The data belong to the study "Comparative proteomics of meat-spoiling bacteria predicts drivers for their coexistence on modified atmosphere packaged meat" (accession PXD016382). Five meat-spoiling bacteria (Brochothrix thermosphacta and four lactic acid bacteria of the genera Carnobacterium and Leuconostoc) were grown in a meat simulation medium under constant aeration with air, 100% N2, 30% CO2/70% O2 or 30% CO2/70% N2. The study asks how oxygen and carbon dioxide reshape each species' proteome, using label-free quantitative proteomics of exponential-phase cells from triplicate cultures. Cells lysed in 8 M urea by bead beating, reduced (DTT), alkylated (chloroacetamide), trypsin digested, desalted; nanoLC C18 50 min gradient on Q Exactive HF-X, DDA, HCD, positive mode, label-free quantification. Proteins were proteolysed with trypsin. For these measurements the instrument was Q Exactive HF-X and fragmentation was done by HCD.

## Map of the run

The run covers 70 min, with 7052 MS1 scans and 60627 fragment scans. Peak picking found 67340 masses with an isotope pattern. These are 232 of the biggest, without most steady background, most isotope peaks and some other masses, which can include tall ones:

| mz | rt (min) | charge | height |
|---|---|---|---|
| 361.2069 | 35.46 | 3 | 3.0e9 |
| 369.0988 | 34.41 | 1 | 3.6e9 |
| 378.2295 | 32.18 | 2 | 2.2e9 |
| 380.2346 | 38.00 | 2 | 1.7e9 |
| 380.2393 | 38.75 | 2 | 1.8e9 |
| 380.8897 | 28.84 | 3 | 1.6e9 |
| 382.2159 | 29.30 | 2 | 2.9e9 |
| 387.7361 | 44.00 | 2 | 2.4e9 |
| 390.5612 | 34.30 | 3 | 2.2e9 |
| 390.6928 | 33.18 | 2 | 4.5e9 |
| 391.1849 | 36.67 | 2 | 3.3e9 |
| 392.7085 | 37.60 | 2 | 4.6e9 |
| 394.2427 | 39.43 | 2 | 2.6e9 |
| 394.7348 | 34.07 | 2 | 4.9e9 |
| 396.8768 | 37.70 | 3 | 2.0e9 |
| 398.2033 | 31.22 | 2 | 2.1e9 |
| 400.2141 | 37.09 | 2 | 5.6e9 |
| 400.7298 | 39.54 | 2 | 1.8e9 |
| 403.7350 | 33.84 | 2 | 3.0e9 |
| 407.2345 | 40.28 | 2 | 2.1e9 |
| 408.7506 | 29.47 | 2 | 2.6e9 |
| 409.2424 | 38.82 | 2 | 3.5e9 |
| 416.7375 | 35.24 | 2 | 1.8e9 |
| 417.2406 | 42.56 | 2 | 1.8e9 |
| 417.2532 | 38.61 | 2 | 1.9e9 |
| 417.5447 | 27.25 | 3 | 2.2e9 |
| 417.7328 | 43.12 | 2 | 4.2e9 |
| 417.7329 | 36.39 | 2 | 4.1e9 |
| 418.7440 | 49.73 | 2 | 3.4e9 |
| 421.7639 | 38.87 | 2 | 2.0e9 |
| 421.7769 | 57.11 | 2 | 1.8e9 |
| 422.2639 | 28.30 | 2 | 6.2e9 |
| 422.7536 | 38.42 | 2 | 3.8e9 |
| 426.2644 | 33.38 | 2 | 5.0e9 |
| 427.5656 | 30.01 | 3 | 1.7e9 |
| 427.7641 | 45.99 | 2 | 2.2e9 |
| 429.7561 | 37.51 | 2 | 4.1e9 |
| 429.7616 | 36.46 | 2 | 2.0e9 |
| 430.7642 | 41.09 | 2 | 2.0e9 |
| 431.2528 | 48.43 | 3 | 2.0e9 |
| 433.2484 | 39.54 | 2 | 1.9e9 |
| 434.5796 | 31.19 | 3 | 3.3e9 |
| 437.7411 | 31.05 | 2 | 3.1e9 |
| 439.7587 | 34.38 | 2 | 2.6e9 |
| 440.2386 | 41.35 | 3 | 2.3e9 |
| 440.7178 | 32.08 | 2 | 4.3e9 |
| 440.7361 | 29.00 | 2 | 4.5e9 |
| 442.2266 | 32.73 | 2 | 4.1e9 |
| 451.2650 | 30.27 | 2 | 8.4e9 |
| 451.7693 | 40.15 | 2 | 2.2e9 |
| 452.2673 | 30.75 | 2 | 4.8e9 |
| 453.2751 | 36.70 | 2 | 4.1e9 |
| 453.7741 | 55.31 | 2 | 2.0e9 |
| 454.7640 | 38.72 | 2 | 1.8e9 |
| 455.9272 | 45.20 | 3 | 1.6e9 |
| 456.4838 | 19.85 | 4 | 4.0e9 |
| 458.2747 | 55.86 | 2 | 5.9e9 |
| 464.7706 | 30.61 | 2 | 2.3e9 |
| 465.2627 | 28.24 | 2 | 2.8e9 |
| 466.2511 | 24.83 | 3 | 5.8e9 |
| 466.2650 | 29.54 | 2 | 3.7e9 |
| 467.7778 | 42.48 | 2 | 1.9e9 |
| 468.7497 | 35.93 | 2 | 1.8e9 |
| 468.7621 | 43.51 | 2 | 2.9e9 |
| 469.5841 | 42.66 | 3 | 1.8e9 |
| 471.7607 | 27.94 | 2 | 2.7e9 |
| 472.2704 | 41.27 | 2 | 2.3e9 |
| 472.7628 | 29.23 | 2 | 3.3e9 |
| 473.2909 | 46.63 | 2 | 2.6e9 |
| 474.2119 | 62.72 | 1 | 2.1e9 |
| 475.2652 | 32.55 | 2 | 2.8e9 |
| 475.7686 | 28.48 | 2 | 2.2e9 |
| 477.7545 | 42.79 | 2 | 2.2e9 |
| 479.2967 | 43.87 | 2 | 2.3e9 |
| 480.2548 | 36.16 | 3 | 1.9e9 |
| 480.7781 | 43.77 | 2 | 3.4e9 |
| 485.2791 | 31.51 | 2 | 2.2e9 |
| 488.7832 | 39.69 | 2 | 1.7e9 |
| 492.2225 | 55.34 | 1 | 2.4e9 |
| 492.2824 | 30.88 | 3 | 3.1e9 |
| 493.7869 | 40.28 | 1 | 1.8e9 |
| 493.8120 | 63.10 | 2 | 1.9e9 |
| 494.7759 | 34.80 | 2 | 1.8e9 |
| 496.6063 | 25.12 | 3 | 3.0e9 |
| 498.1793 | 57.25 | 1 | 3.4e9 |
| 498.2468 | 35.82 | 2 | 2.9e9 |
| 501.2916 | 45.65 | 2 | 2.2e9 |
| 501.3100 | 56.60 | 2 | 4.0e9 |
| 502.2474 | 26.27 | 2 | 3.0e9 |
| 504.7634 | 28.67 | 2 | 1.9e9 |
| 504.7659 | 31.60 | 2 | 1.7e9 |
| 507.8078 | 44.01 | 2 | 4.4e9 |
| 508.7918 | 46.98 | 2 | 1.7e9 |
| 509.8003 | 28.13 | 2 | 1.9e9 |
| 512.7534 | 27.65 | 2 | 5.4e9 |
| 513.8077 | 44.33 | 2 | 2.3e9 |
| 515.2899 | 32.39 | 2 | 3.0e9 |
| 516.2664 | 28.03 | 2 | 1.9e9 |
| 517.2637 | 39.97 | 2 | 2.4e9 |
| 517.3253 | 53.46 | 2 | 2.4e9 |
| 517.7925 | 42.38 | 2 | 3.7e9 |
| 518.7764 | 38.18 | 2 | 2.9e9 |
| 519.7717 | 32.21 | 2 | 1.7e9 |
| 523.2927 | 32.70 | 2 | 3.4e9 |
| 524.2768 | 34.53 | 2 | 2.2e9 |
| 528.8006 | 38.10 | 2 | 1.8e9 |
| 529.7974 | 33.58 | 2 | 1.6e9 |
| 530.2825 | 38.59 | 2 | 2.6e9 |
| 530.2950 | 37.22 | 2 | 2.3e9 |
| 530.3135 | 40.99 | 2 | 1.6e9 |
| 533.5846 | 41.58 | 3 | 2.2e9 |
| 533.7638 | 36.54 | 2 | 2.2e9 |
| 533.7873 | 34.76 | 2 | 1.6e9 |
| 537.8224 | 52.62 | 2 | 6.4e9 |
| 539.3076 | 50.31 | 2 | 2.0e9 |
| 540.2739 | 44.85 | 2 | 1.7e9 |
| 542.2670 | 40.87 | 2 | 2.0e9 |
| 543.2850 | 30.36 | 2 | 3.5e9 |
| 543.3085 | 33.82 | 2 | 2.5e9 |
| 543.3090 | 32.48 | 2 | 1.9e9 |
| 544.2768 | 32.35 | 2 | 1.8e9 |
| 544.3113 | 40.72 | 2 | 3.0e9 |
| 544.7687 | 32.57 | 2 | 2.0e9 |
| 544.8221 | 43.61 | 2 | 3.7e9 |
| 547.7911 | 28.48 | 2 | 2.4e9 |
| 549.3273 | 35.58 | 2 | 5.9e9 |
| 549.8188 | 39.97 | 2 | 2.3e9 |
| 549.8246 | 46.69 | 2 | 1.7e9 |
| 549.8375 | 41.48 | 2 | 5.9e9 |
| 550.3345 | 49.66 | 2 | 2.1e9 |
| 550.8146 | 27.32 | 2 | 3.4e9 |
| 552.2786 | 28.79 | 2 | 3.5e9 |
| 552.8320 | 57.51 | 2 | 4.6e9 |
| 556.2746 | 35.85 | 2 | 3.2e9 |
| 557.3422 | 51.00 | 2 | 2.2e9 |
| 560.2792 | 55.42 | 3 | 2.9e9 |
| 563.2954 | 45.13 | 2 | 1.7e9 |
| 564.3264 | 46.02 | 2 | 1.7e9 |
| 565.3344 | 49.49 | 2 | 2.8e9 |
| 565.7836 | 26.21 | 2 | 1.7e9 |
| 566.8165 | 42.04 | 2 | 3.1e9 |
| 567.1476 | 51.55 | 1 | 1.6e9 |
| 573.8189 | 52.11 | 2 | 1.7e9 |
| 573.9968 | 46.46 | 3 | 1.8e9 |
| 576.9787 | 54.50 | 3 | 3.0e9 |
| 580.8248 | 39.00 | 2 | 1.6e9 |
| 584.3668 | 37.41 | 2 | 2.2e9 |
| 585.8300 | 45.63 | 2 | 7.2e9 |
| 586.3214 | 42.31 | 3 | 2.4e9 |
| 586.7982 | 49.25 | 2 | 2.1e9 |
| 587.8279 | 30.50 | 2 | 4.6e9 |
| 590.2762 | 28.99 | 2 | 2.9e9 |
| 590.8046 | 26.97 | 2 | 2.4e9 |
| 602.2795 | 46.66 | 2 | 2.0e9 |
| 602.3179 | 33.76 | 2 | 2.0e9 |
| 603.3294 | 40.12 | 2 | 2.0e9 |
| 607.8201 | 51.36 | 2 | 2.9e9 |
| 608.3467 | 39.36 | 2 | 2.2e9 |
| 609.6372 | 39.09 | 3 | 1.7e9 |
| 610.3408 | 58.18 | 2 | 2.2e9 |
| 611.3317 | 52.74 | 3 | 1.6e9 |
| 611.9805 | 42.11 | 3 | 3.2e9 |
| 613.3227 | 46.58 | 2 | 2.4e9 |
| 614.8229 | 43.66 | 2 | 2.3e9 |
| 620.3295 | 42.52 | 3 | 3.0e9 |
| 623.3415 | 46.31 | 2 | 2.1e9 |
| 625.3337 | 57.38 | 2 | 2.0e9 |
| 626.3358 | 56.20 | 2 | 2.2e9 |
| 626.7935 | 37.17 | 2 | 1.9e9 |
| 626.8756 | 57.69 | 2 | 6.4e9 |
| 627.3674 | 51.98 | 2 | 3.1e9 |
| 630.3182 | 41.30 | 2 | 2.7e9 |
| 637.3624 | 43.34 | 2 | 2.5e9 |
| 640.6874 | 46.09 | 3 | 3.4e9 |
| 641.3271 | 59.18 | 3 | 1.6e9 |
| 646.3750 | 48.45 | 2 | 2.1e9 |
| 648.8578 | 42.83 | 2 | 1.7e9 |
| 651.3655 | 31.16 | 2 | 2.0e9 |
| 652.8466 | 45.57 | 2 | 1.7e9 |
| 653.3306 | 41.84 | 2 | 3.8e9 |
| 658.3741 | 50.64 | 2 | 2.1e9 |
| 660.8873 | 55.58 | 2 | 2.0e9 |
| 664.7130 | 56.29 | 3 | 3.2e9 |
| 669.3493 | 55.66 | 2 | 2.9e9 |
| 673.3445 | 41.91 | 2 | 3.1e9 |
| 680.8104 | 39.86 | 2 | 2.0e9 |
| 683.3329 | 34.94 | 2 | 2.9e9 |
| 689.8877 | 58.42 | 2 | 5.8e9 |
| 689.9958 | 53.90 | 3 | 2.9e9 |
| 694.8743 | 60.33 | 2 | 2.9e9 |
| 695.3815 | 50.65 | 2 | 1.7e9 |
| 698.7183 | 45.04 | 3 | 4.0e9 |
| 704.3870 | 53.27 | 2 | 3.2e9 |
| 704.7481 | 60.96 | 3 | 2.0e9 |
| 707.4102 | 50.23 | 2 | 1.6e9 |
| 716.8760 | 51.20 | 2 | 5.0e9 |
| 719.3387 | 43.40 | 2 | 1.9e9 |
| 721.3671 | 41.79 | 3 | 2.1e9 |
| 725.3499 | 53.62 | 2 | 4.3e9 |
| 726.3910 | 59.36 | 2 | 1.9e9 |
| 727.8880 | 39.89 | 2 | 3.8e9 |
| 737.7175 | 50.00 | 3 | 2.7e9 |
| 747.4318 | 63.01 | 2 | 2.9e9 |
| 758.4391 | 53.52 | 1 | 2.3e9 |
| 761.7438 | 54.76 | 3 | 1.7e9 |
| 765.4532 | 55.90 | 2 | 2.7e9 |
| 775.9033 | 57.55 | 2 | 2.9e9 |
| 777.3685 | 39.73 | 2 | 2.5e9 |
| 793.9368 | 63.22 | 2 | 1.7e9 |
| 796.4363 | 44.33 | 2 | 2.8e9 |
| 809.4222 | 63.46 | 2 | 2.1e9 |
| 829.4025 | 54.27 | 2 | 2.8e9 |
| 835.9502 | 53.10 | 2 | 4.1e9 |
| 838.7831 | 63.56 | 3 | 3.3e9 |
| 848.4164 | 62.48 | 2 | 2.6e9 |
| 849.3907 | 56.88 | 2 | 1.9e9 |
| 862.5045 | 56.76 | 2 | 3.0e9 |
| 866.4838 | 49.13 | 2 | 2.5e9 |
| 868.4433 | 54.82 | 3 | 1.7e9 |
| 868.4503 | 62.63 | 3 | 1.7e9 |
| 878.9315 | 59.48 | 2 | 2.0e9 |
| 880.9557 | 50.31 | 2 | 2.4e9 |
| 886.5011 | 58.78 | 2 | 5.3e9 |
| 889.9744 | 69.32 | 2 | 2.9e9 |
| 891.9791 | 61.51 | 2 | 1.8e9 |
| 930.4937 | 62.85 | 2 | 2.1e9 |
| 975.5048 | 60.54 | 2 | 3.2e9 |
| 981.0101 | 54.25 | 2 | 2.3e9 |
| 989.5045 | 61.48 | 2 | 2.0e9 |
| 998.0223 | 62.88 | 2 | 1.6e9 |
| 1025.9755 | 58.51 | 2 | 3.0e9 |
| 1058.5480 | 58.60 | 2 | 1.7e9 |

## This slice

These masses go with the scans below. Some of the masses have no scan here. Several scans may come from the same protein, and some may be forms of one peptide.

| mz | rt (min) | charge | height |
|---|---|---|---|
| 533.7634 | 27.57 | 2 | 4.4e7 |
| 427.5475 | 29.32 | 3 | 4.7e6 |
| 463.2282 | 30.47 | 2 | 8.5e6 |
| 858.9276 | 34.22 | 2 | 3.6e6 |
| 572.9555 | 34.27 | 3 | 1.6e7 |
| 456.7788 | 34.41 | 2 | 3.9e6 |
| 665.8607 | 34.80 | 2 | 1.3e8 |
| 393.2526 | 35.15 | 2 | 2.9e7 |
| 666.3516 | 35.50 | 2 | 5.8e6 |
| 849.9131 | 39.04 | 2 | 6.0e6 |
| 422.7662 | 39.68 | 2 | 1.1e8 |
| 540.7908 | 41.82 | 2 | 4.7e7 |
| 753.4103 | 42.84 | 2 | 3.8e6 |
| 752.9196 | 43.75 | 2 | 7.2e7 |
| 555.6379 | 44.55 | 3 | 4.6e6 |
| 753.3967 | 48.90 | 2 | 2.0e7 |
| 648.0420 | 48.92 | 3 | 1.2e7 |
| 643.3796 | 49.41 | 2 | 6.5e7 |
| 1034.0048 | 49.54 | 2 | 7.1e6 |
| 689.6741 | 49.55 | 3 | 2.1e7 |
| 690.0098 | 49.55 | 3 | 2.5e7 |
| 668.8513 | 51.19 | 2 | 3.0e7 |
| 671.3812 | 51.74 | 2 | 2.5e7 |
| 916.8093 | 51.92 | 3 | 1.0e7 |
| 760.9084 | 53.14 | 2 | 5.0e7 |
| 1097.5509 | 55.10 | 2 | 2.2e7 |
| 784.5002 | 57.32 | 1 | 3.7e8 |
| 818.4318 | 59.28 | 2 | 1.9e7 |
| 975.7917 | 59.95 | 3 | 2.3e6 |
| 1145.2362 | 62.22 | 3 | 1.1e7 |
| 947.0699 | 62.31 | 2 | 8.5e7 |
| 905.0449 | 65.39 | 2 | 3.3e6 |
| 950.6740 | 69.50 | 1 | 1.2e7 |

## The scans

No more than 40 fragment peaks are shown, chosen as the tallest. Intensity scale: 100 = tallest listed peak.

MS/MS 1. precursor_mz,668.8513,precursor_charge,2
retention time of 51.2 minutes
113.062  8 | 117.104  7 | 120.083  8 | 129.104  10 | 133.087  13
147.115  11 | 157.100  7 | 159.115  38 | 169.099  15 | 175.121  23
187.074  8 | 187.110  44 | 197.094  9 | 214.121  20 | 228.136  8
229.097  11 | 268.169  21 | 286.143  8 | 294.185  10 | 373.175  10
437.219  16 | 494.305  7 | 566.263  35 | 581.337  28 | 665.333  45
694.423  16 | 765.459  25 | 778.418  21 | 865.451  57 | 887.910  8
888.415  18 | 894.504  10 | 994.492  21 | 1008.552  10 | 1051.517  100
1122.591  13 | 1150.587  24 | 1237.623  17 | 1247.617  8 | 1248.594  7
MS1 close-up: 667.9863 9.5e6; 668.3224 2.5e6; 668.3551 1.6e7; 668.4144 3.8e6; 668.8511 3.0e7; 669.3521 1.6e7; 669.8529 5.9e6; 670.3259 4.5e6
Fragment ions:
y1 +R	175.121
y3 +FD	437.219
y4 +E	566.263
y5 +V	665.333
y6 +L	778.418
y7 +S	865.451
y8 +E	994.492
y9 +G	1051.517
y10 +V	1150.587
y11 +S	1237.623
b2 +VS	187.110
b2-H2O	169.099
b3-H2O	268.169
a2	159.115
internal-VG-CO	129.104
internal-VG	157.100
internal-GE	187.074
internal-VGE	286.143
internal-SVGE	373.175
imm F	120.083
What it could be:
#1 VSVGESLVEFDR (confidence 0.99)

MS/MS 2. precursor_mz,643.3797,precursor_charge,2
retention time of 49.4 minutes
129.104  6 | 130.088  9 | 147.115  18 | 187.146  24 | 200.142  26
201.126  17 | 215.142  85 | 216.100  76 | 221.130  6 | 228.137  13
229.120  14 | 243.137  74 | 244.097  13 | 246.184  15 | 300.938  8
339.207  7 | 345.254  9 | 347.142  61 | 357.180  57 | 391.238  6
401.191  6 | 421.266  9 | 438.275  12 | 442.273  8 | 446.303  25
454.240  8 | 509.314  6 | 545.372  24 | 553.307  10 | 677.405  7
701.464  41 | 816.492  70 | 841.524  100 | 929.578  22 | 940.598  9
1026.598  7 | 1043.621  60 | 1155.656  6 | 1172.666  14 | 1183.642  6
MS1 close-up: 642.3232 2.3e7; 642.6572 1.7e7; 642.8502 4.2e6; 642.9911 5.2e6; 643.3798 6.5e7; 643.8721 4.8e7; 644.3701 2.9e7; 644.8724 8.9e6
Fragment ions:
y1 +K	147.115
y2 +V	246.184
y3 +V	345.254
y4 +T	446.303
y5 +V	545.372
y7 +GV	701.464
y8 +D	816.492
y9 +L	929.578
y10 +N	1043.621
y11 +E	1172.666
b2 +IE	243.137
b3 +N	357.180
y1-H2O	129.104
y1-NH3	130.088
y10-NH3	1026.598
a2	215.142
internal-NL-CO	200.142
internal-VT	201.126
internal-EN-CO	216.100
internal-NL	228.137
internal-LD	229.120
internal-EN	244.097
What it could be:
#1 IENLDGVVTVVK (confidence 0.99)

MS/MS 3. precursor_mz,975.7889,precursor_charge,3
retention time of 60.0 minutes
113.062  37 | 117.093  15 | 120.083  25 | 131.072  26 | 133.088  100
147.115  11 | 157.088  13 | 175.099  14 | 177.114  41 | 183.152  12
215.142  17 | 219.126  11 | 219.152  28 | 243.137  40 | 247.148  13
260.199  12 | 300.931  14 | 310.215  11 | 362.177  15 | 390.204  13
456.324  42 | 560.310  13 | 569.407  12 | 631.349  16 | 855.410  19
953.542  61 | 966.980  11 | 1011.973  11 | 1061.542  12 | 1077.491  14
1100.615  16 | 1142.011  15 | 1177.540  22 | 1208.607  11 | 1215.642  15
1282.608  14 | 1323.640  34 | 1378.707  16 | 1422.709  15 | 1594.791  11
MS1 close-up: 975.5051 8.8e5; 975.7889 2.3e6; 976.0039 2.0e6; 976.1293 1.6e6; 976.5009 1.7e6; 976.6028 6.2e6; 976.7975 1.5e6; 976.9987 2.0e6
Fragment ions:
y1 +K	147.115
y18 2+	1011.973
y19 2+ +M	1077.491
y20 2+ +E	1142.011
y21 2+ +A	1177.540
y23 2+ +PL	1282.608
y23 3+	855.410
b2 +VF	247.148
b3 +D	362.177
a2	219.152
imm F	120.083
What it could be:
#1 VFDPLAEMADLENVDSQNDDKTTETK (confidence 0.90)
Probable co-eluting peptide: ELLSEYDFPGDDIPVLK, 2+, precursor 975.50. Ions: b2 243.137, y2 260.199, y4 456.324, y5 569.407, y9 953.542, y10 1100.615, y11 1215.642, y12 1378.707, y14 1594.791

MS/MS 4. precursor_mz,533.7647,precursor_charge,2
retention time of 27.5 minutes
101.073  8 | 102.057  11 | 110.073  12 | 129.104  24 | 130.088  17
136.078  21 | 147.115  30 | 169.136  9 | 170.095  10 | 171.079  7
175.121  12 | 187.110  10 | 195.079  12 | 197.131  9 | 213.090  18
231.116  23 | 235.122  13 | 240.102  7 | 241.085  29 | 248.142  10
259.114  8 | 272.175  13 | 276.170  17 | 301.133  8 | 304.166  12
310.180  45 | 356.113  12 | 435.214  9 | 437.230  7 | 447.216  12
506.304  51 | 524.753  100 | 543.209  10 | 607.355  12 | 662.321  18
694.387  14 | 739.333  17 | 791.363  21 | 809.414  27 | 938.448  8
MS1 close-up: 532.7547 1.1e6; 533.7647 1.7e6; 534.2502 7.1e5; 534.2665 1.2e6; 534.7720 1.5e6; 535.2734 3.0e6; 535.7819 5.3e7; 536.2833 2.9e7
Fragment ions:
y1 +K	147.115
y2 +Y	310.180
y4 +PV	506.304
y5 +T	607.355
y6 +S	694.387
y7 +D	809.414
y1-H2O	129.104
y1-NH3	130.088
b2-H2O	240.102
b2-NH3	241.085
b3-NH3	356.113
b5-H2O	543.209
b7-H2O	739.333
a1	101.073
precursor-H2O 2+	524.753
internal-PV-CO	169.136
internal-PV	197.131
imm E	102.057
imm Y	136.078
What it could be:
#1 QEDSTPVYK (confidence 0.99)

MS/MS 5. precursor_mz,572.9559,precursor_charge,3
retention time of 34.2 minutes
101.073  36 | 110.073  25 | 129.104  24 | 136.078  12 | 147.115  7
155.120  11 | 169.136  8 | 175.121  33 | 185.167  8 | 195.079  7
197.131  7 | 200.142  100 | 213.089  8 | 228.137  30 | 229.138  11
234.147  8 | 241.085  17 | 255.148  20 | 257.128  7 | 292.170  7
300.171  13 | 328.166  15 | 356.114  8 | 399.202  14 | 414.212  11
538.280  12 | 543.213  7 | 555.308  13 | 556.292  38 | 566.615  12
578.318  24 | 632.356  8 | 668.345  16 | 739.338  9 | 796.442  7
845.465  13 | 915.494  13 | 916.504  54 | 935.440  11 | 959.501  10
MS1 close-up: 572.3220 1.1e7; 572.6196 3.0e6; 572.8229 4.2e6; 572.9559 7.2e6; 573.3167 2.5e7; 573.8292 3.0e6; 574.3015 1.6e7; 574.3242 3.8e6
Fragment ions:
y2 +HV	255.148
y6	668.345
y7 +K	796.442
y8 +Y	959.501
y10 2+ +PV	578.318
b2-NH3	241.085
b3-NH3	356.114
b5-H2O	543.213
b7-H2O	739.338
a1	101.073
precursor-H2O 3+	566.615
imm H	110.073
imm Y	136.078
What it could be:
#1 QEDSTPVYKGEVQHV at M+1 (confidence 0.90)

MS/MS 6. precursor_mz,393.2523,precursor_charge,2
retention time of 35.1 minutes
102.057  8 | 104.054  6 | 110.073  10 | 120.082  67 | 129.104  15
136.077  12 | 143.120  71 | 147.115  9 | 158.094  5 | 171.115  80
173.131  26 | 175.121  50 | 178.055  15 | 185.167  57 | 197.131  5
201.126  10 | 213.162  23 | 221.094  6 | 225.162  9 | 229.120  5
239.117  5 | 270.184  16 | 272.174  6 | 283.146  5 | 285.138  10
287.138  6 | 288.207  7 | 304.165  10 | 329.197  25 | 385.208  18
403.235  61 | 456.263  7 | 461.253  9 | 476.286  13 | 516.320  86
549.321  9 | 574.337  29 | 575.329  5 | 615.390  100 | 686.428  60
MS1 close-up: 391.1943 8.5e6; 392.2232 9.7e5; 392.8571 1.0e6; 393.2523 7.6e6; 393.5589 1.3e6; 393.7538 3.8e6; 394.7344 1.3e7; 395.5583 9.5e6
Fragment ions:
y1 +R	175.121
y2 +E	304.165
y3 +V	403.235
y4 +I	516.320
y5 +V	615.390
y6 +A	686.428
b2 +VA	171.115
b3 +V	270.184
y1-NH3	158.094
y2-NH3	287.138
a2	143.120
internal-VI-CO	185.167
internal-VE-CO	201.126
internal-VI	213.162
internal-VE	229.120
imm E	102.057
What it could be:
#1 VAVIVER (confidence 0.99)

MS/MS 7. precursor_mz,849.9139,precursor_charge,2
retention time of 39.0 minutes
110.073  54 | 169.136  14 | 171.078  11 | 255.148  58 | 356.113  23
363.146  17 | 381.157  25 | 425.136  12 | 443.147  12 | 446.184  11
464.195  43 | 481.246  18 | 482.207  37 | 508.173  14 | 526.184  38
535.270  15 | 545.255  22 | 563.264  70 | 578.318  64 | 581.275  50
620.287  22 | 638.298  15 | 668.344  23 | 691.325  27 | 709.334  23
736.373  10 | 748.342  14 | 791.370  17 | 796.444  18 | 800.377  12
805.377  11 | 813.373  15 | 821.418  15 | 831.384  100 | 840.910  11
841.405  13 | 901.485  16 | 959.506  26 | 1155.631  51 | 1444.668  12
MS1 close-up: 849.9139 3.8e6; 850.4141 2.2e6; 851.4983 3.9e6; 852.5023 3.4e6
Fragment ions:
y2 +HV	255.148
y6	668.344
y7 +K	796.444
y8 +Y	959.506
y10 +PV	1155.631
y10 2+	578.318
b3 +(pyro)-QED	356.113
b4 +S	443.147
b13	1444.668
b14 2+ +H	791.370
b4-H2O	425.136
b5-H2O	526.184
precursor-H2O 2+	840.910
precursor-NH3 2+	841.405
imm H	110.073
What it could be:
#1 (pyro)-QEDSTPVYKGEVQHV (confidence 0.99)

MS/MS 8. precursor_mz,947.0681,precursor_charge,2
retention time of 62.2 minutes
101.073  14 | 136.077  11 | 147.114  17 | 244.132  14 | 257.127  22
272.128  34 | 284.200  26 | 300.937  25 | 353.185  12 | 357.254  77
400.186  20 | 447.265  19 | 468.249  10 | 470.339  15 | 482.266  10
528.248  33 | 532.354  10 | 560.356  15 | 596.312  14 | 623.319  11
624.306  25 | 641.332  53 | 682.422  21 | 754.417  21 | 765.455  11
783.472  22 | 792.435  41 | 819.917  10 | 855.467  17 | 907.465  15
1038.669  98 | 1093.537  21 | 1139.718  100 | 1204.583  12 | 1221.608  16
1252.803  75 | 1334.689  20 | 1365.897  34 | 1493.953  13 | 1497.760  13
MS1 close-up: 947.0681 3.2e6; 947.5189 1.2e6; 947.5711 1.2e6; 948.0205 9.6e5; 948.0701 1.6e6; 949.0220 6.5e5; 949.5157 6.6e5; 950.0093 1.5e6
Fragment ions:
y1 +K	147.114
y3 +PL	357.254
y4 +I	470.339
y10	1038.669
y11 +T	1139.718
y12 +I	1252.803
y13 +L	1365.897
y14 +Q	1493.953
b3 +DGV	272.128
b4 +Q	400.186
b5 +Q	528.248
b6 +L	641.332
b7 +I	754.417
b8 +T	855.467
b6-H2O	623.319
b6-NH3	624.306
a3	244.132
internal-QQ	257.127
imm Q	101.073
What it could be:
#1 DGVQQLITPVTGTIIPLK (confidence 0.99)

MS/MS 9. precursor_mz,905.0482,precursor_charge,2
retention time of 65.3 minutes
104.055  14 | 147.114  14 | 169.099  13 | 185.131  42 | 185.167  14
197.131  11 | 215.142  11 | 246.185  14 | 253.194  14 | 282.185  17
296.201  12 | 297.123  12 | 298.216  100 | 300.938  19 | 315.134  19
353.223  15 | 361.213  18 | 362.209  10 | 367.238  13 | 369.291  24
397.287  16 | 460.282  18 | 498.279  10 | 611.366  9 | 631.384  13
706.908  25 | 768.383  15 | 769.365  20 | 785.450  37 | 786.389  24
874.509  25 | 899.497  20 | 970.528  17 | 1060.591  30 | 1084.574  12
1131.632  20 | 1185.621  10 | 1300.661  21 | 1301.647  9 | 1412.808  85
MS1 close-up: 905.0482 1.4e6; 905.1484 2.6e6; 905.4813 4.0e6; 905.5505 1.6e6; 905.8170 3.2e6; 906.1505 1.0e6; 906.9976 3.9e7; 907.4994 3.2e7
Fragment ions:
y1 +K	147.114
y3 +NT	362.209
y6 +GLV	631.384
y9 +GSV	874.509
y10 +W	1060.591
y11 +A	1131.632
y14 +PAL	1412.808
y14 2+	706.908
b2 +LA	185.131
b3 +L	298.216
b4 +V	397.287
a4	369.291
internal-PA	169.099
internal-VP	197.131
internal-PAL	282.185
internal-PALA	353.223
What it could be:
#1 LALVPALAWGSVGLVNTK (confidence 0.99)

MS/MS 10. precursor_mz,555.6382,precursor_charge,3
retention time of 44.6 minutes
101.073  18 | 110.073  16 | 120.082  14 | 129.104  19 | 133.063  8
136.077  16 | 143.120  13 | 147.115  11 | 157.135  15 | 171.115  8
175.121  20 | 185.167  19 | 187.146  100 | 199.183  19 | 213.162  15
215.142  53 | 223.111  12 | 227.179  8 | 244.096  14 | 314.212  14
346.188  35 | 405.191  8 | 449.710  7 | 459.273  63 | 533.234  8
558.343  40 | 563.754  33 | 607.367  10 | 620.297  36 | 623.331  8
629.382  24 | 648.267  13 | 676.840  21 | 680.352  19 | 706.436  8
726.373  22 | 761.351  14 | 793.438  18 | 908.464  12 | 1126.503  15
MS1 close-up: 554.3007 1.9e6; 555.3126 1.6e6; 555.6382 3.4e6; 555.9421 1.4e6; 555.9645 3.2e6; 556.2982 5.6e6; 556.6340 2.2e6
Fragment ions:
y1 +R	175.121
y3 +GN	346.188
y4 +I	459.273
y5 +V	558.343
y6 +A	629.382
b5	623.331
b6 +G	680.352
b7 +I	793.438
b8 +D	908.464
imm Q	101.073
imm Y	136.077
What it could be:
#1 KAM(ox)YLGIDQAVIGNR (confidence 0.99)
Probable co-eluting peptide: TLVLIGNGHIDENDR, 3+, precursor 555.96. Ions: b2 215.142, b3 314.212, y4 533.234, y5 648.267, y6 761.351, y10 1126.503

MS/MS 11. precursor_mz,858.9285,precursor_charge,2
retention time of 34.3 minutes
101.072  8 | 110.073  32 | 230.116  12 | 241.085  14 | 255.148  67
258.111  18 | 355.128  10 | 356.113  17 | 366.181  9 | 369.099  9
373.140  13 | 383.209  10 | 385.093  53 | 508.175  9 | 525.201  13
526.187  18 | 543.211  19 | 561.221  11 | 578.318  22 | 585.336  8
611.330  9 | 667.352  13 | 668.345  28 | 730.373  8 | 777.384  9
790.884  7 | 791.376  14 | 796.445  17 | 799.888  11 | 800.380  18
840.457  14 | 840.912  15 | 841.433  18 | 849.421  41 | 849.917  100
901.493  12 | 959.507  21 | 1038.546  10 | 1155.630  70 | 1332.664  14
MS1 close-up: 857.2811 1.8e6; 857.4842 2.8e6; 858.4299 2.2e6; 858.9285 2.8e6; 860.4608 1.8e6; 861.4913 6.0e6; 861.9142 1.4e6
Fragment ions:
y2 +HV	255.148
y3 +Q	383.209
y6 +GEV	668.345
y7 +K	796.445
y8 +Y	959.507
y10 +PV	1155.630
y10 2+	578.318
b2 +QE	258.111
b3 +D	373.140
b5 +ST	561.221
b14 2+	799.888
y3-NH3	366.181
b2-NH3	241.085
b3-H2O	355.128
b3-NH3	356.113
b5-H2O	543.211
b14-H2O 2+	790.884
b14-NH3 2+	791.376
a1	101.072
a2	230.116
precursor-H2O 2+	849.421
precursor-NH3 2+	849.917
imm H	110.073
What it could be:
#1 QEDSTPVYKGEVQHV at M+1 (confidence 0.99)

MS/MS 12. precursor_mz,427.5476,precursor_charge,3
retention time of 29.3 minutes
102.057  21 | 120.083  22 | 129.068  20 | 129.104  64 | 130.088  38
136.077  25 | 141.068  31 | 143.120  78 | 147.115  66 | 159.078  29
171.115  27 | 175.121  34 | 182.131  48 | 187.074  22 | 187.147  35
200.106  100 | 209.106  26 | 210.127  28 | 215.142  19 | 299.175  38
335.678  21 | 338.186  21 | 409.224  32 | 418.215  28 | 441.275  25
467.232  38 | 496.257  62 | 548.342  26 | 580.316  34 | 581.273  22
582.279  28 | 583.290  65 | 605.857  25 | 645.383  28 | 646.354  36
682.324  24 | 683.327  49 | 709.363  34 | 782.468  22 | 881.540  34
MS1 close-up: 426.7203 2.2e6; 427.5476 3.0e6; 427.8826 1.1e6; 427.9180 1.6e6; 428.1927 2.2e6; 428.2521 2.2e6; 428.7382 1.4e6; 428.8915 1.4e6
Fragment ions:
y1 +R	175.121
y2 +Y	338.186
y3 +A	409.224
y4 +S	496.257
y5 +S	583.290
imm E	102.057
imm Y	136.077
What it could be:
#1 PEKN(deam)DLSSAYR (confidence 0.90)

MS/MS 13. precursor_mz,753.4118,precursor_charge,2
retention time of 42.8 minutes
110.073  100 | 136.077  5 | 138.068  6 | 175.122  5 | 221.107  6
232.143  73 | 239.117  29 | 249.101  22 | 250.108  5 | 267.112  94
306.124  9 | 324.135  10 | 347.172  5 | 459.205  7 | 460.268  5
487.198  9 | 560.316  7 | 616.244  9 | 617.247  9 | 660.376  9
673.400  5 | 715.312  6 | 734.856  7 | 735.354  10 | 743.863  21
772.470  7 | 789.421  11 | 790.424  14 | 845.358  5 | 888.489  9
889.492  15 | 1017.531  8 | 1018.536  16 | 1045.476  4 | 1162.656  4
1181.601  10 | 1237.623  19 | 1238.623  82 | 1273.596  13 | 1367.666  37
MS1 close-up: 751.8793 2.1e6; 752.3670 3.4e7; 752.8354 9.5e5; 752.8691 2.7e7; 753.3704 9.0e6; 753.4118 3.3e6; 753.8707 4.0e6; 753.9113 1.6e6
Fragment ions: none made
What it could be: no reliable match

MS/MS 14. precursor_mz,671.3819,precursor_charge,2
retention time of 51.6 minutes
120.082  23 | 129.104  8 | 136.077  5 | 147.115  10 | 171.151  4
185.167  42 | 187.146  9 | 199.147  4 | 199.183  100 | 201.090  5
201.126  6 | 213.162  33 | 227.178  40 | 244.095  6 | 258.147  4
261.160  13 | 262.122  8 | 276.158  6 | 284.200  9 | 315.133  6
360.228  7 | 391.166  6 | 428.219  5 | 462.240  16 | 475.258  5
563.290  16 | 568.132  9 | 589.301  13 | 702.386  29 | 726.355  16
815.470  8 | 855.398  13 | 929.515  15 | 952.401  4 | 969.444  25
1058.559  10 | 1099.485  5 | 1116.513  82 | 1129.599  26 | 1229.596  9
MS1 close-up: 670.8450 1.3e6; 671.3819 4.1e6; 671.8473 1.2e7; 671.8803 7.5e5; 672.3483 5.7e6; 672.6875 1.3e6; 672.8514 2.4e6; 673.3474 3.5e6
Fragment ions:
y1 +K	147.115
y3 +GG	261.160
y4 +V	360.228
y5 +D	475.258
y6 +N	589.301
y7 +L	702.386
y8 +I	815.470
y9 +N	929.515
y10 +E	1058.559
y11 +A	1129.599
b2 +VL	213.162
b3 +A	284.200
y1-H2O	129.104
a2	185.167
internal-AEN	315.133
internal-LAEN	428.219
What it could be:
#1 VLAENILNDVGGK (confidence 0.99)

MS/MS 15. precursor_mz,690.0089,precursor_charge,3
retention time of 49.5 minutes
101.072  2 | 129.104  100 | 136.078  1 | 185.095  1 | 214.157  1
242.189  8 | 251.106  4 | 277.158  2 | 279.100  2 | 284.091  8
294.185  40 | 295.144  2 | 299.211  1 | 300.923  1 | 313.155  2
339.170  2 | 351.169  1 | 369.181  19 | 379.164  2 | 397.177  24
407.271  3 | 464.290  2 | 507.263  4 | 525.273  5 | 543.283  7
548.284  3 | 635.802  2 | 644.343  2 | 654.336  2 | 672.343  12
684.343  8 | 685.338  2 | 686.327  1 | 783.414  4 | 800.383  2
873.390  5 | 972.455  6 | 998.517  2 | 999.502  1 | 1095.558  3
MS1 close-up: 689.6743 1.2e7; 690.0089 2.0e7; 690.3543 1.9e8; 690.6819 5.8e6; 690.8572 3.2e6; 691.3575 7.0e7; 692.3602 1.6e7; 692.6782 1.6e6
Fragment ions:
y2 +FK	294.185
y6	684.343
y7 +V	783.414
y10 +PSQ	1095.558
y10 2+	548.284
b2 +DY	279.100
b8	873.390
b9 +V	972.455
y1-H2O	129.104
y2-NH3	277.158
a2	251.106
internal-PSQ-H2O	295.144
internal-PSQ	313.155
imm Q	101.072
imm Y	136.078
What it could be:
#1 DYIESHGAVPSQVGFEGFK at M+1 (confidence 0.90)

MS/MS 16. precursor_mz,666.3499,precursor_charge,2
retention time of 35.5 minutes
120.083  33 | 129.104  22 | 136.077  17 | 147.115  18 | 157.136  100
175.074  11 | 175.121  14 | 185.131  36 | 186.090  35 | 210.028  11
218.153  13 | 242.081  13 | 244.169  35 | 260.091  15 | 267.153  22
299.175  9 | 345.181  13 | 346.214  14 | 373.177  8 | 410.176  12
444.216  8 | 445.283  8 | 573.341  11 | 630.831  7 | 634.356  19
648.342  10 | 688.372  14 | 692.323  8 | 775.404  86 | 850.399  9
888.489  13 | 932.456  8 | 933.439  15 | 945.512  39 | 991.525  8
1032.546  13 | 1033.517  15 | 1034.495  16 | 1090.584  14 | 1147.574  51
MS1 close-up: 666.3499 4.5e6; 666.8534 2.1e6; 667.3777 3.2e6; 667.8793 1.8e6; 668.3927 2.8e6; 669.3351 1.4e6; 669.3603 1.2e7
Fragment ions:
y1 +K	147.115
y2 +A	218.153
y3 +Q	346.214
y4 +V	445.283
y5 +Q	573.341
y6 +D	688.372
y7 +S	775.404
y8 +I	888.489
y9 +G	945.512
y10 +S	1032.546
y11 +N(deam)	1147.574
y12 2+ +L	630.831
b2 +AL	185.131
b5 +N(deam)SG	444.216
y1-H2O	129.104
a2	157.136
internal-N(deam)SG-H2O	242.081
internal-N(deam)SG	260.091
internal-VQA	299.175
internal-SGIS	345.181
internal-LN(deam)SG	373.177
What it could be:
#1 ALN(deam)SGISDQVQAK (confidence 0.85)

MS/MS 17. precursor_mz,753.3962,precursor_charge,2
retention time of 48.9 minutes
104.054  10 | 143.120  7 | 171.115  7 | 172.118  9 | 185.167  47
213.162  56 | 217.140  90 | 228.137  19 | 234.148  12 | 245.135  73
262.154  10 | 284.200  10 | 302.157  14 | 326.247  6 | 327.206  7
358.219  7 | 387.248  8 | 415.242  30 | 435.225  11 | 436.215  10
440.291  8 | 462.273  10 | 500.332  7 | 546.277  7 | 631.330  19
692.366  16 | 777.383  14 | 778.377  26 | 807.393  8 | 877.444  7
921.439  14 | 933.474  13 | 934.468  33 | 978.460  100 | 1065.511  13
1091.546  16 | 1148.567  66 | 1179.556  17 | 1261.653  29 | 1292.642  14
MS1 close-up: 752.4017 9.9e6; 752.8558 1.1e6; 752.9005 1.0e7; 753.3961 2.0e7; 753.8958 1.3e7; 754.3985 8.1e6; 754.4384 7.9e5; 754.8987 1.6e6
Fragment ions:
y2 +SR	262.154
y4 +SI	462.273
y6 +TE	692.366
y7 +D	807.393
y8 +N	921.439
y9 +G	978.460
y10 +I	1091.546
y10 2+	546.277
y11 +G	1148.567
y12 +I	1261.653
y12 2+	631.330
b2 +MI	245.135
b3 +I	358.219
b4 +G	415.242
a2	217.140
a4	387.248
internal-IG-CO	143.120
internal-IG	171.115
internal-GIG	228.137
internal-IIG	284.200
imm M	104.054
What it could be:
#1 MIIGIGNDTESISR (confidence 0.99)
Probable co-eluting peptide: IVLNMGVGDAVSNSK, 2+, precursor 752.40. Ions: b2 213.162, y2 234.148, b3 326.247, y4 435.225, b4 440.291, y8 777.383, y10 933.474

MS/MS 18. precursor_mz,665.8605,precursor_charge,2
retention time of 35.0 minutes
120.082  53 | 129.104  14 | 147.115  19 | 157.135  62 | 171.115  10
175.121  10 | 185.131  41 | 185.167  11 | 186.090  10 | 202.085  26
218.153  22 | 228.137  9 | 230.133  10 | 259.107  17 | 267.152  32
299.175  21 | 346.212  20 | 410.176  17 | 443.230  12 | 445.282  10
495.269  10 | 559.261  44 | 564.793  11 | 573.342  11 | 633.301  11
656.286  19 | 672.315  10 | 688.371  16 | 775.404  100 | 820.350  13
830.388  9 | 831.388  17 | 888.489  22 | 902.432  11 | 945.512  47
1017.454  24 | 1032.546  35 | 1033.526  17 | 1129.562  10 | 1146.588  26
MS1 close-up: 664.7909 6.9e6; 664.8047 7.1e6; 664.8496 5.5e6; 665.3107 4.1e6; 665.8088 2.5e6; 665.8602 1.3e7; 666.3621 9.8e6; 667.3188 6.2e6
Compared with scan 16, this peptide measures about 0.98 Da lighter. The peaks in common include scan 16's y3, y4, y5, y6, y7, y8, y9 and y10. Shifted by that mass: scan 16's b5 to 443.230, y11 to 1146.588.
Fragment ions:
y1 +K	147.115
y2 +A	218.153
y3 +Q	346.212
y4 +V	445.282
y5 +Q	573.342
y6 +D	688.371
y7 +S	775.404
y8 +I	888.489
y9 +G	945.512
y10 +S	1032.546
y11 +N	1146.588
b2 +AL	185.131
b3 +N	299.175
b5 +SG	443.230
y1-H2O	129.104
y11-NH3	1129.562
y11-H2O 2+	564.793
a2	157.135
internal-GI	171.115
internal-NS	202.085
internal-LN	228.137
internal-NSG	259.107
What it could be:
#1 ALNSGISDQVQAK (confidence 0.99)

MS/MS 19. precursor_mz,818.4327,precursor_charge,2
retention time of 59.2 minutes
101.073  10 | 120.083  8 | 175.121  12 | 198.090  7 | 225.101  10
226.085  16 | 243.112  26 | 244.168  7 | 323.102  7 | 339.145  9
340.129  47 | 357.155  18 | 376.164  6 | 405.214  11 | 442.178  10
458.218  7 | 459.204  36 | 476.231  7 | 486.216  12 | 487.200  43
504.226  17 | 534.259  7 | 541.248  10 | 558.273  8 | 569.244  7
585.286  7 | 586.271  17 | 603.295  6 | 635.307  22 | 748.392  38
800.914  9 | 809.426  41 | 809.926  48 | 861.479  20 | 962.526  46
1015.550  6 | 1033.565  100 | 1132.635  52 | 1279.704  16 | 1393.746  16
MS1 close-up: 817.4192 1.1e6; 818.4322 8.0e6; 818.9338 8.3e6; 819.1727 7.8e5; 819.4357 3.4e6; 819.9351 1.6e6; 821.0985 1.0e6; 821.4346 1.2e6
Fragment ions:
y1 +R	175.121
y3 +TE	405.214
y4 +E	534.259
y5 +T	635.307
y6 +L	748.392
y7 +I	861.479
y8 +T	962.526
y9 +A	1033.565
y10 +V	1132.635
y11 +F	1279.704
y12 +N	1393.746
b2 +QN	243.112
b3 +N	357.155
b4 +F	504.226
b5 +V	603.295
y9-H2O	1015.550
b2-H2O	225.101
b2-NH3	226.085
b3-H2O	339.145
b3-NH3	340.129
b4-H2O	486.216
b4-NH3	487.200
b5-H2O	585.286
b5-NH3	586.271
a1	101.073
a4	476.231
precursor-H2O 2+	809.426
internal-NNF	376.164
imm F	120.083
precursor-H2O 2+ isotope	809.926
What it could be:
#1 QNNFVATILTETER (confidence 0.99)

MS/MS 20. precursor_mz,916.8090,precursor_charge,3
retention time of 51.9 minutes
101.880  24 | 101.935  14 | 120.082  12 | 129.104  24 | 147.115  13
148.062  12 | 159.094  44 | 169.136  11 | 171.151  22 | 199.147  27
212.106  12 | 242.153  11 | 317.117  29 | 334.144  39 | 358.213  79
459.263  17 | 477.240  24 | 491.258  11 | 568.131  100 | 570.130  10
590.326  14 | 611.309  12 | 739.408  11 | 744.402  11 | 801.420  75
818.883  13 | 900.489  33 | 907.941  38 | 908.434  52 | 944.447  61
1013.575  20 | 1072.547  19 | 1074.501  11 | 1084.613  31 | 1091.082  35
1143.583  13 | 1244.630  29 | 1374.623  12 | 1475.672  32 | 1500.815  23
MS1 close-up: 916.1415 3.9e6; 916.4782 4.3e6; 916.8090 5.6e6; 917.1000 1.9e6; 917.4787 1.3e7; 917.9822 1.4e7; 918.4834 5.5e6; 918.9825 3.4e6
Fragment ions:
y1 +K	147.115
y5	590.326
y7 +PN	801.420
y8 +V	900.489
y9 +I	1013.575
y10 +A	1084.613
y1-H2O	129.104
y21-NH3 2+	1072.547
imm F	120.082
What it could be:
#1 NVKDEVFASEAMGQGVAIVPNDNTIK at M+2 (confidence 0.55)
#2 N(deam)VKDEVFASEAMGQGVAIVPNDNTIK at M+1 (confidence 0.05)

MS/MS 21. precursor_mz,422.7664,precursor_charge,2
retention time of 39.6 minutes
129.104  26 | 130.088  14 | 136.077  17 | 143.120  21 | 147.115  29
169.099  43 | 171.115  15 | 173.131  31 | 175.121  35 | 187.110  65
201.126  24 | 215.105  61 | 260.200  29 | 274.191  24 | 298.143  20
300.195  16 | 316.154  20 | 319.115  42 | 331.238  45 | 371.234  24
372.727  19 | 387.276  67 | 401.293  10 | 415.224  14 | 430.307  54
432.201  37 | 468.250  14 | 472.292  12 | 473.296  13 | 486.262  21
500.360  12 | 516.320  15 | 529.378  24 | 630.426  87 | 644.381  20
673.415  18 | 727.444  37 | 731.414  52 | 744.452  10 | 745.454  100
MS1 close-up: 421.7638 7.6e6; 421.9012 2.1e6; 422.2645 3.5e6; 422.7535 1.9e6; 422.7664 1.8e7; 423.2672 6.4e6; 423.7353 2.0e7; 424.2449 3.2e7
Fragment ions:
y1 +K	147.115
y2 +L	260.200
y3 +A	331.238
y4 +V	430.307
y5 +V	529.378
y6 +T	630.426
y7 +D	745.454
b2 +VD	215.105
b3 +T	316.154
b4 +V	415.224
y1-H2O	129.104
y1-NH3	130.088
y7-H2O	727.444
b3-H2O	298.143
a2	187.110
internal-VA-CO	143.120
internal-VA	171.115
internal-TV-CO	173.131
internal-TV	201.126
internal-TVV	300.195
internal-TVVA	371.234
What it could be:
#1 VDTVVALK (confidence 0.99)

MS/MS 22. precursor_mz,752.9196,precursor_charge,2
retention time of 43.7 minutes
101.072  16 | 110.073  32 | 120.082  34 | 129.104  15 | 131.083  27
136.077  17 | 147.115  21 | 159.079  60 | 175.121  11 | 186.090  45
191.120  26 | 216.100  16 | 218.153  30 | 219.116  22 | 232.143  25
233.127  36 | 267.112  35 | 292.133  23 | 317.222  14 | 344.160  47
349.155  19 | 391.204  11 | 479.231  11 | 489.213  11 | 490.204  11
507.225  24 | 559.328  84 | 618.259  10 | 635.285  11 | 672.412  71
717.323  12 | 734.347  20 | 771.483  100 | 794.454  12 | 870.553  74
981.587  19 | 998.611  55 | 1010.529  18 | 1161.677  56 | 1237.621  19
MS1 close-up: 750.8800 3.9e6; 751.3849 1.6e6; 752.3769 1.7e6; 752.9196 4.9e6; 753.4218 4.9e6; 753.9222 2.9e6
Fragment ions:
y1 +K	147.115
y2 +A	218.153
y3 +V	317.222
y6 +GNA	559.328
y7 +I	672.412
y8 +V	771.483
y9 +V	870.553
y10 +Q	998.611
y11 +Y	1161.677
b2 +SA	159.079
b3 +G	216.100
b4 +Q	344.160
b5 +Y	507.225
b6 +Q	635.285
y1-H2O	129.104
y10-NH3	981.587
b5-H2O	489.213
b5-NH3	490.204
b6-NH3	618.259
b7-NH3	717.323
a2	131.083
a5	479.231
internal-GQ	186.090
internal-QY	292.133
internal-GQY	349.155
internal-YQV	391.204
imm Q	101.072
imm Y	136.077
What it could be:
#1 SAGQYQVVIGNAVAK (confidence 0.99)

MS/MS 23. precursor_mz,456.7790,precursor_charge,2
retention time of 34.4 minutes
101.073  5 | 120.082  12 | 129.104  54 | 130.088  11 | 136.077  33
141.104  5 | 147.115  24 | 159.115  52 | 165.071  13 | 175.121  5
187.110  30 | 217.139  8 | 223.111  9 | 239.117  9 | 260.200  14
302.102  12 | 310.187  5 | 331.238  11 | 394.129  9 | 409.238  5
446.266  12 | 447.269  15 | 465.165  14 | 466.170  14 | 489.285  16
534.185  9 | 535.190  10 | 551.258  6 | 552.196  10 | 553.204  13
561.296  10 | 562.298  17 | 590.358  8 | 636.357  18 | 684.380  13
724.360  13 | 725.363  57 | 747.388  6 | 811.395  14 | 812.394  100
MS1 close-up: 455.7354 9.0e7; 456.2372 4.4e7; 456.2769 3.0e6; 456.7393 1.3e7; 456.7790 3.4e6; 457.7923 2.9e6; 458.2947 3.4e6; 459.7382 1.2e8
Fragment ions:
y1 +K	147.115
y5	684.380
b4	489.285
y1-H2O	129.104
y1-NH3	130.088
precursor-H2O 2+	447.269
imm F	120.082
imm Y	136.077
What it could be:
#1 VKNFLYK at M+1 (confidence 0.40)

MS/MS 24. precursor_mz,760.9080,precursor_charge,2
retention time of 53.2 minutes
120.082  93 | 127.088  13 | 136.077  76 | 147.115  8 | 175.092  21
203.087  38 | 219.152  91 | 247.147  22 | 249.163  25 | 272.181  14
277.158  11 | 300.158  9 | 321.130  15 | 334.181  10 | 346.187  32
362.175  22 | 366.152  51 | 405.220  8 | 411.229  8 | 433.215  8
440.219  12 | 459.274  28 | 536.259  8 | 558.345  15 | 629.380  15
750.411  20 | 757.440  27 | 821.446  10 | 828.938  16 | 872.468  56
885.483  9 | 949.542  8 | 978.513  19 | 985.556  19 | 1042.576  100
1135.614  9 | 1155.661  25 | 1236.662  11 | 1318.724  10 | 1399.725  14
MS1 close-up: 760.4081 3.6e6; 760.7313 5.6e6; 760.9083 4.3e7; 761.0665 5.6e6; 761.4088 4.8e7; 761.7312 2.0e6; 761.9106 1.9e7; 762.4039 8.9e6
Compared with scan 10, the neutral mass is about 144.09 Da lighter. Recurring here: that scan's y3, y4, y5 and y6. Moved by the same mass: that scan's b6 to 536.259 (b5 here).
Fragment ions:
y3 +GNR	346.187
y4 +I	459.274
y5 +V	558.345
y6 +A	629.380
y7 +Q	757.440
y8 +D	872.468
y9 +I	985.556
y10 +G	1042.576
y11 +L	1155.661
y12 +Y	1318.724
b2 +AM	203.087
b3 +Y	366.152
b5 +LG	536.259
a2	175.092
internal-YL-CO	249.163
internal-YL	277.158
internal-YLG	334.181
imm Y	136.077
What it could be:
#1 AMYLGIDQAVIGNR (confidence 0.99)

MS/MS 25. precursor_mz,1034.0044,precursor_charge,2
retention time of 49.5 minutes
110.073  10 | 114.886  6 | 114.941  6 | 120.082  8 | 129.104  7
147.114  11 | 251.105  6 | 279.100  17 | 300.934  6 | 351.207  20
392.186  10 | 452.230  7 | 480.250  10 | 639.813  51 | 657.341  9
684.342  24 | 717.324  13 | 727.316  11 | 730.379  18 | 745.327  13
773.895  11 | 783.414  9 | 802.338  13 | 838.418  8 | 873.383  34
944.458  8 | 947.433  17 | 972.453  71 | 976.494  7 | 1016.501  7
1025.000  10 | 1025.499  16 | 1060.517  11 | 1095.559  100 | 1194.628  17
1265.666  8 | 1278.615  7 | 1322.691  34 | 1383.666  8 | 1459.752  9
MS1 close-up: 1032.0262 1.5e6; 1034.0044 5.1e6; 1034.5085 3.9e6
Fragment ions:
y1 +K	147.114
y3 +GF	351.207
y4 +E	480.250
y6 +GF	684.342
y7 +V	783.414
y10 +PSQ	1095.559
y11 +V	1194.628
y12 +A	1265.666
y13 +G	1322.691
y14 +H	1459.752
y14 2+	730.379
y15 2+ +S	773.895
y16 2+ +E	838.418
y18 2+ +YI	976.494
b2 +DY	279.100
b3 +I	392.186
b6 +ESH	745.327
b7 +G	802.338
b8 +A	873.383
b9 +V	972.453
b13	1383.666
y1-H2O	129.104
b6-H2O	727.316
a2	251.105
a6	717.324
a9	944.458
precursor-H2O 2+	1025.000
precursor-NH3 2+	1025.499
imm H	110.073
imm F	120.082
What it could be:
#1 DYIESHGAVPSQVGFEGFK (confidence 0.99)

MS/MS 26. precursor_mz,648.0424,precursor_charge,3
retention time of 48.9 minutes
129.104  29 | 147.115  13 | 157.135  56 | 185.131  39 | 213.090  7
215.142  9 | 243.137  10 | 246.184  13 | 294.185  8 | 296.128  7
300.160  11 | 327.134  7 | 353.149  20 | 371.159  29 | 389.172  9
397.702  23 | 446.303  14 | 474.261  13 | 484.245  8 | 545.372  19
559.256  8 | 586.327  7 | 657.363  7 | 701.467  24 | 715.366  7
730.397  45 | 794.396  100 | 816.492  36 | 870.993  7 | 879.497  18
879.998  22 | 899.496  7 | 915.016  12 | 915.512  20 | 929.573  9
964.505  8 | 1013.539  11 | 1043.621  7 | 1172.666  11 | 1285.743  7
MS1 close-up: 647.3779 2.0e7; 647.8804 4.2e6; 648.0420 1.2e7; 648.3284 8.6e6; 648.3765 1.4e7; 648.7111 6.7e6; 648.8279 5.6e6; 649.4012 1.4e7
Relative to scan 2, this peptide measures about 656.36 Da heavier. Shared peaks include scan 2's y2, y4, y5, y7, y8, y9, y10 and y11. Moved by the same mass: scan 2's b2 to 899.496 (b8 here), b3 to 1013.539 (b9 here).
Fragment ions:
y1 +K	147.115
y2 +V	246.184
y4 +TV	446.303
y5 +V	545.372
y7 +GV	701.467
y8 +D	816.492
y9 +L	929.573
y10 +N	1043.621
y11 +E	1172.666
y12 +I	1285.743
y16 2+	879.497
y17 2+ +A	915.016
b2 +LA	185.131
b3 +D	300.160
b6 +TQK	657.363
b8 +IE	899.496
b9 +N	1013.539
y1-H2O	129.104
y4-NH3 2+	215.142
a2	157.135
internal-IE	243.137
y16 2+ isotope	879.998
y17 2+ isotope	915.512
What it could be:
#1 LADTQKIENLDGVVTVVK (confidence 0.99)

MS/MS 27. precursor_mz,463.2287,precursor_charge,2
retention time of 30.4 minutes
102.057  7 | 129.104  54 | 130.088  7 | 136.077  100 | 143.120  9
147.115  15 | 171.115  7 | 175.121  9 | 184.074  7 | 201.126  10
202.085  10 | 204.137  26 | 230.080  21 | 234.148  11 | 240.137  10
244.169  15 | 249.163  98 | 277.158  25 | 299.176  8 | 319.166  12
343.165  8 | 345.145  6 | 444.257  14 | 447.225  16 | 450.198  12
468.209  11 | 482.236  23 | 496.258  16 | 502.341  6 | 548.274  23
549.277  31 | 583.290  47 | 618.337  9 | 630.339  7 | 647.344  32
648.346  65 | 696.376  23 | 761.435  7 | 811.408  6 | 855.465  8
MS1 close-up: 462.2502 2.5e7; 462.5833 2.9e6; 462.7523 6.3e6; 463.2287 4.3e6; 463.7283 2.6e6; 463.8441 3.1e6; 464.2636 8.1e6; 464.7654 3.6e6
Compared with scan 12, this peptide measures about 355.18 Da lighter. The peaks in common include scan 12's y1, y4 and y5.
Fragment ions:
y1 +R	175.121
y4 +SAY	496.258
y5 +S	583.290
y6 +L	696.376
y7 +D	811.408
b2 +ND	230.080
b3 +L	343.165
a2	202.085
imm Y	136.077
What it could be:
#1 NDLSSAYR (confidence 0.99)

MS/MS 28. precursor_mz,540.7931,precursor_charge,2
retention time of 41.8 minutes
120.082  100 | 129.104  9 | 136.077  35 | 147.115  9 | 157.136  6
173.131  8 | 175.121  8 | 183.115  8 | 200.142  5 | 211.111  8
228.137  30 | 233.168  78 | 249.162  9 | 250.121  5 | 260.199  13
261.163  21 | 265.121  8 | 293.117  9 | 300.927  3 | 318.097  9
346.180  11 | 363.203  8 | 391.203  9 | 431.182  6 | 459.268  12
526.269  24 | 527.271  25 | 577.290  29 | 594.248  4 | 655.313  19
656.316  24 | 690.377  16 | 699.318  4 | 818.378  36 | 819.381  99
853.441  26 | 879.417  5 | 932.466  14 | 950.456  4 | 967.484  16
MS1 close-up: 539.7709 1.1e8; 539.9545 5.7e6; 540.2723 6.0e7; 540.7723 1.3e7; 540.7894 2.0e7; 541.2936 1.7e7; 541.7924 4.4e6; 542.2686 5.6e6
Fragment ions:
y1 +K	147.115
y2 +I	260.199
y5 +SDD	577.290
y6 +I	690.377
y7 +Y	853.441
y8 +N	967.484
b2 +IN	228.137
b3 +Y	391.203
y1-H2O	129.104
y8-NH3	950.456
b2-NH3	211.111
a2	200.142
a3	363.203
internal-SDD	318.097
internal-ISDD	431.182
imm Y	136.077
What it could be:
#1 INYISDDIK (confidence 0.90)

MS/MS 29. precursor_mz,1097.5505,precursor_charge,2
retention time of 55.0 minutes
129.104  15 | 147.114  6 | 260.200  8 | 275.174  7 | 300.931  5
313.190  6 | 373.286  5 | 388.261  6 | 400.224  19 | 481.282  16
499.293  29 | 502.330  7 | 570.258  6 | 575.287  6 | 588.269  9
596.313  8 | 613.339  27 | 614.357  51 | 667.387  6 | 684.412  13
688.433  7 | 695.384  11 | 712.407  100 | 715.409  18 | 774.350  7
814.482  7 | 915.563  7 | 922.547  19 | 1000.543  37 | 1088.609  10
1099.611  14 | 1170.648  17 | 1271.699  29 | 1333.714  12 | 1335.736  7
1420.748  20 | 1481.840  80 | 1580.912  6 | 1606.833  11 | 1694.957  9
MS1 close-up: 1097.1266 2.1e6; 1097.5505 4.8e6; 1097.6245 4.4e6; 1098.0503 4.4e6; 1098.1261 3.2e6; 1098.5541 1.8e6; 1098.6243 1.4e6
Fragment ions:
y1 +K	147.114
y2 +Q	275.174
y3 +I	388.261
y5 +PE	614.357
y6 +T	715.409
y7 +V	814.482
y9 +GE	1000.543
y10 +V	1099.611
y11 +A	1170.648
y12 +Y	1333.714
y13 +S	1420.748
y14 +W	1606.833
b7	588.269
b8 +W	774.350
y1-H2O	129.104
y4-H2O	499.293
b7-H2O	570.258
What it could be:
#1 GAVSDSAWSYAVGEVTPEIQK (confidence 0.99)
Probable co-eluting peptide: VGDKVNVPLPSGDNISVEILK, 2+, precursor 1097.12. Ions: y2 260.200, y3 373.286, b4 400.224, y4 502.330, b6 613.339, y6 688.433, b7 712.407, y8 915.563, b9 922.547, y12 1271.699, y14 1481.840, y15 1580.912, y16 1694.957

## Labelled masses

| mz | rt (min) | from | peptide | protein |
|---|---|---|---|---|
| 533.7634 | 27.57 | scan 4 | QEDSTPVYK | Beta-glucoside-specific PTS transporter subunit IIABC (A0ABS7V0S7) |
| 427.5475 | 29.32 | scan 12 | PEKN(deam)DLSSAYR | Metal homeostasis protein (A0AB35FX93) |
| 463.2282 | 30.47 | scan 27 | NDLSSAYR | Metal homeostasis protein (A0AB35FX93) |
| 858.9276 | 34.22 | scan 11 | QEDSTPVYKGEVQHV at M+1 | Beta-glucoside-specific PTS transporter subunit IIABC (A0ABS7V0S7) |
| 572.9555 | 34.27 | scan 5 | QEDSTPVYKGEVQHV at M+1 | Beta-glucoside-specific PTS transporter subunit IIABC (A0ABS7V0S7) |
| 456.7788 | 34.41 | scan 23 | VKNFLYK at M+1 (only a guess) | acpS, if the peptide is right |
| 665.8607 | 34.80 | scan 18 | ALNSGISDQVQAK | Glucose transporter (A0AB35FXM7) |
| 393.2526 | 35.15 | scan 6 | VAVIVER | acpS |
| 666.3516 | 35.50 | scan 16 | ALN(deam)SGISDQVQAK | Glucose transporter (A0AB35FXM7) |
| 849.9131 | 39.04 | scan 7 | (pyro)-QEDSTPVYKGEVQHV | Beta-glucoside-specific PTS transporter subunit IIABC (A0ABS7V0S7) |
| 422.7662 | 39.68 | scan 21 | VDTVVALK | map |
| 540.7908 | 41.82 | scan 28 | INYISDDIK | Glucose transporter (A0AB35FXM7) |
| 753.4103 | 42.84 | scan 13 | unknown | - |
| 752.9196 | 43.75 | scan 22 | SAGQYQVVIGNAVAK | Beta-glucoside-specific PTS transporter subunit IIABC (A0ABS7V0S7) |
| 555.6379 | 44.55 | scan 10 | KAM(ox)YLGIDQAVIGNR | map |
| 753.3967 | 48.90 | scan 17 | MIIGIGNDTESISR | acpS |
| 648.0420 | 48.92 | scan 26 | LADTQKIENLDGVVTVVK | a variant or close relative of Beta-glucoside-specific PTS transporter subunit IIABC (A0ABS7V0S7) |
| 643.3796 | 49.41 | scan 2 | IENLDGVVTVVK | a variant or close relative of Beta-glucoside-specific PTS transporter subunit IIABC (A0ABS7V0S7) |
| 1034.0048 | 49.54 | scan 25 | DYIESHGAVPSQVGFEGFK | map |
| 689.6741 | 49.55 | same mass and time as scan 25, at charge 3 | DYIESHGAVPSQVGFEGFK | map |
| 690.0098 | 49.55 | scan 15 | DYIESHGAVPSQVGFEGFK at M+1 | map |
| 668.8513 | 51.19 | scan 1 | VSVGESLVEFDR | Beta-glucoside-specific PTS transporter subunit IIABC (A0ABS7V0S7) |
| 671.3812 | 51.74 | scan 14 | VLAENILNDVGGK | Beta-glucoside-specific PTS transporter subunit IIABC (A0ABS7V0S7) |
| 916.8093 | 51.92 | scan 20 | NVKDEVFASEAMGQGVAIVPNDNTIK at M+2 (uncertain) | Beta-glucoside-specific PTS transporter subunit IIABC (A0ABS7V0S7), if the peptide is right |
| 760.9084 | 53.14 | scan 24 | AMYLGIDQAVIGNR | map |
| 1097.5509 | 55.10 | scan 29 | GAVSDSAWSYAVGEVTPEIQK | map |
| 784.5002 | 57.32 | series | likely an ethoxylated polymer, one of a series with steps of C2H4O | - |
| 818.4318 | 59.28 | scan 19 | QNNFVATILTETER | acpS |
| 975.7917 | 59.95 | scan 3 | VFDPLAEMADLENVDSQNDDKTTETK | Beta-glucoside-specific PTS transporter subunit IIABC (A0ABS7V0S7) |
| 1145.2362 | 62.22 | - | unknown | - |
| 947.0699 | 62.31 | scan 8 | DGVQQLITPVTGTIIPLK | Beta-glucoside-specific PTS transporter subunit IIABC (A0ABS7V0S7) |
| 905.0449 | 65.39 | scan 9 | LALVPALAWGSVGLVNTK | Glucose transporter (A0AB35FXM7) |
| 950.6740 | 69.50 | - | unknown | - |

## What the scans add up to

- Scans 1, 2, 3, 4, 5, 7, 8, 11, 14, 22 and 26: 9 peptides of Beta-glucoside-specific PTS transporter subunit IIABC (KIJ07_00775, A0ABS7V0S7) or of its close relatives. Scan 20 may belong here too.
- Scans 6, 17 and 19: 3 peptides of Holo-[acyl-carrier-protein] synthase (acpS, A0AB35FX51). These scans cover residues 1-35 of its 135 residues. Scan 23 may belong here too.
- Scans 9, 16, 18 and 28: 3 peptides of Glucose transporter (KII88_02310, A0AB35FXM7). These scans cover residues 7-24, 145-157 and 186-194 of its 320 residues.
- Scans 10, 15, 21, 24, 25 and 29: 5 peptides of Methionine aminopeptidase (map, A0AB35FX48). These scans cover residues 46-64, 94-122 and 129-143 of its 262 residues.
- Scans 12 and 27: 2 peptides of Metal homeostasis protein (KII88_00400, A0AB35FX93). These scans cover residues 2-12 of its 40 residues.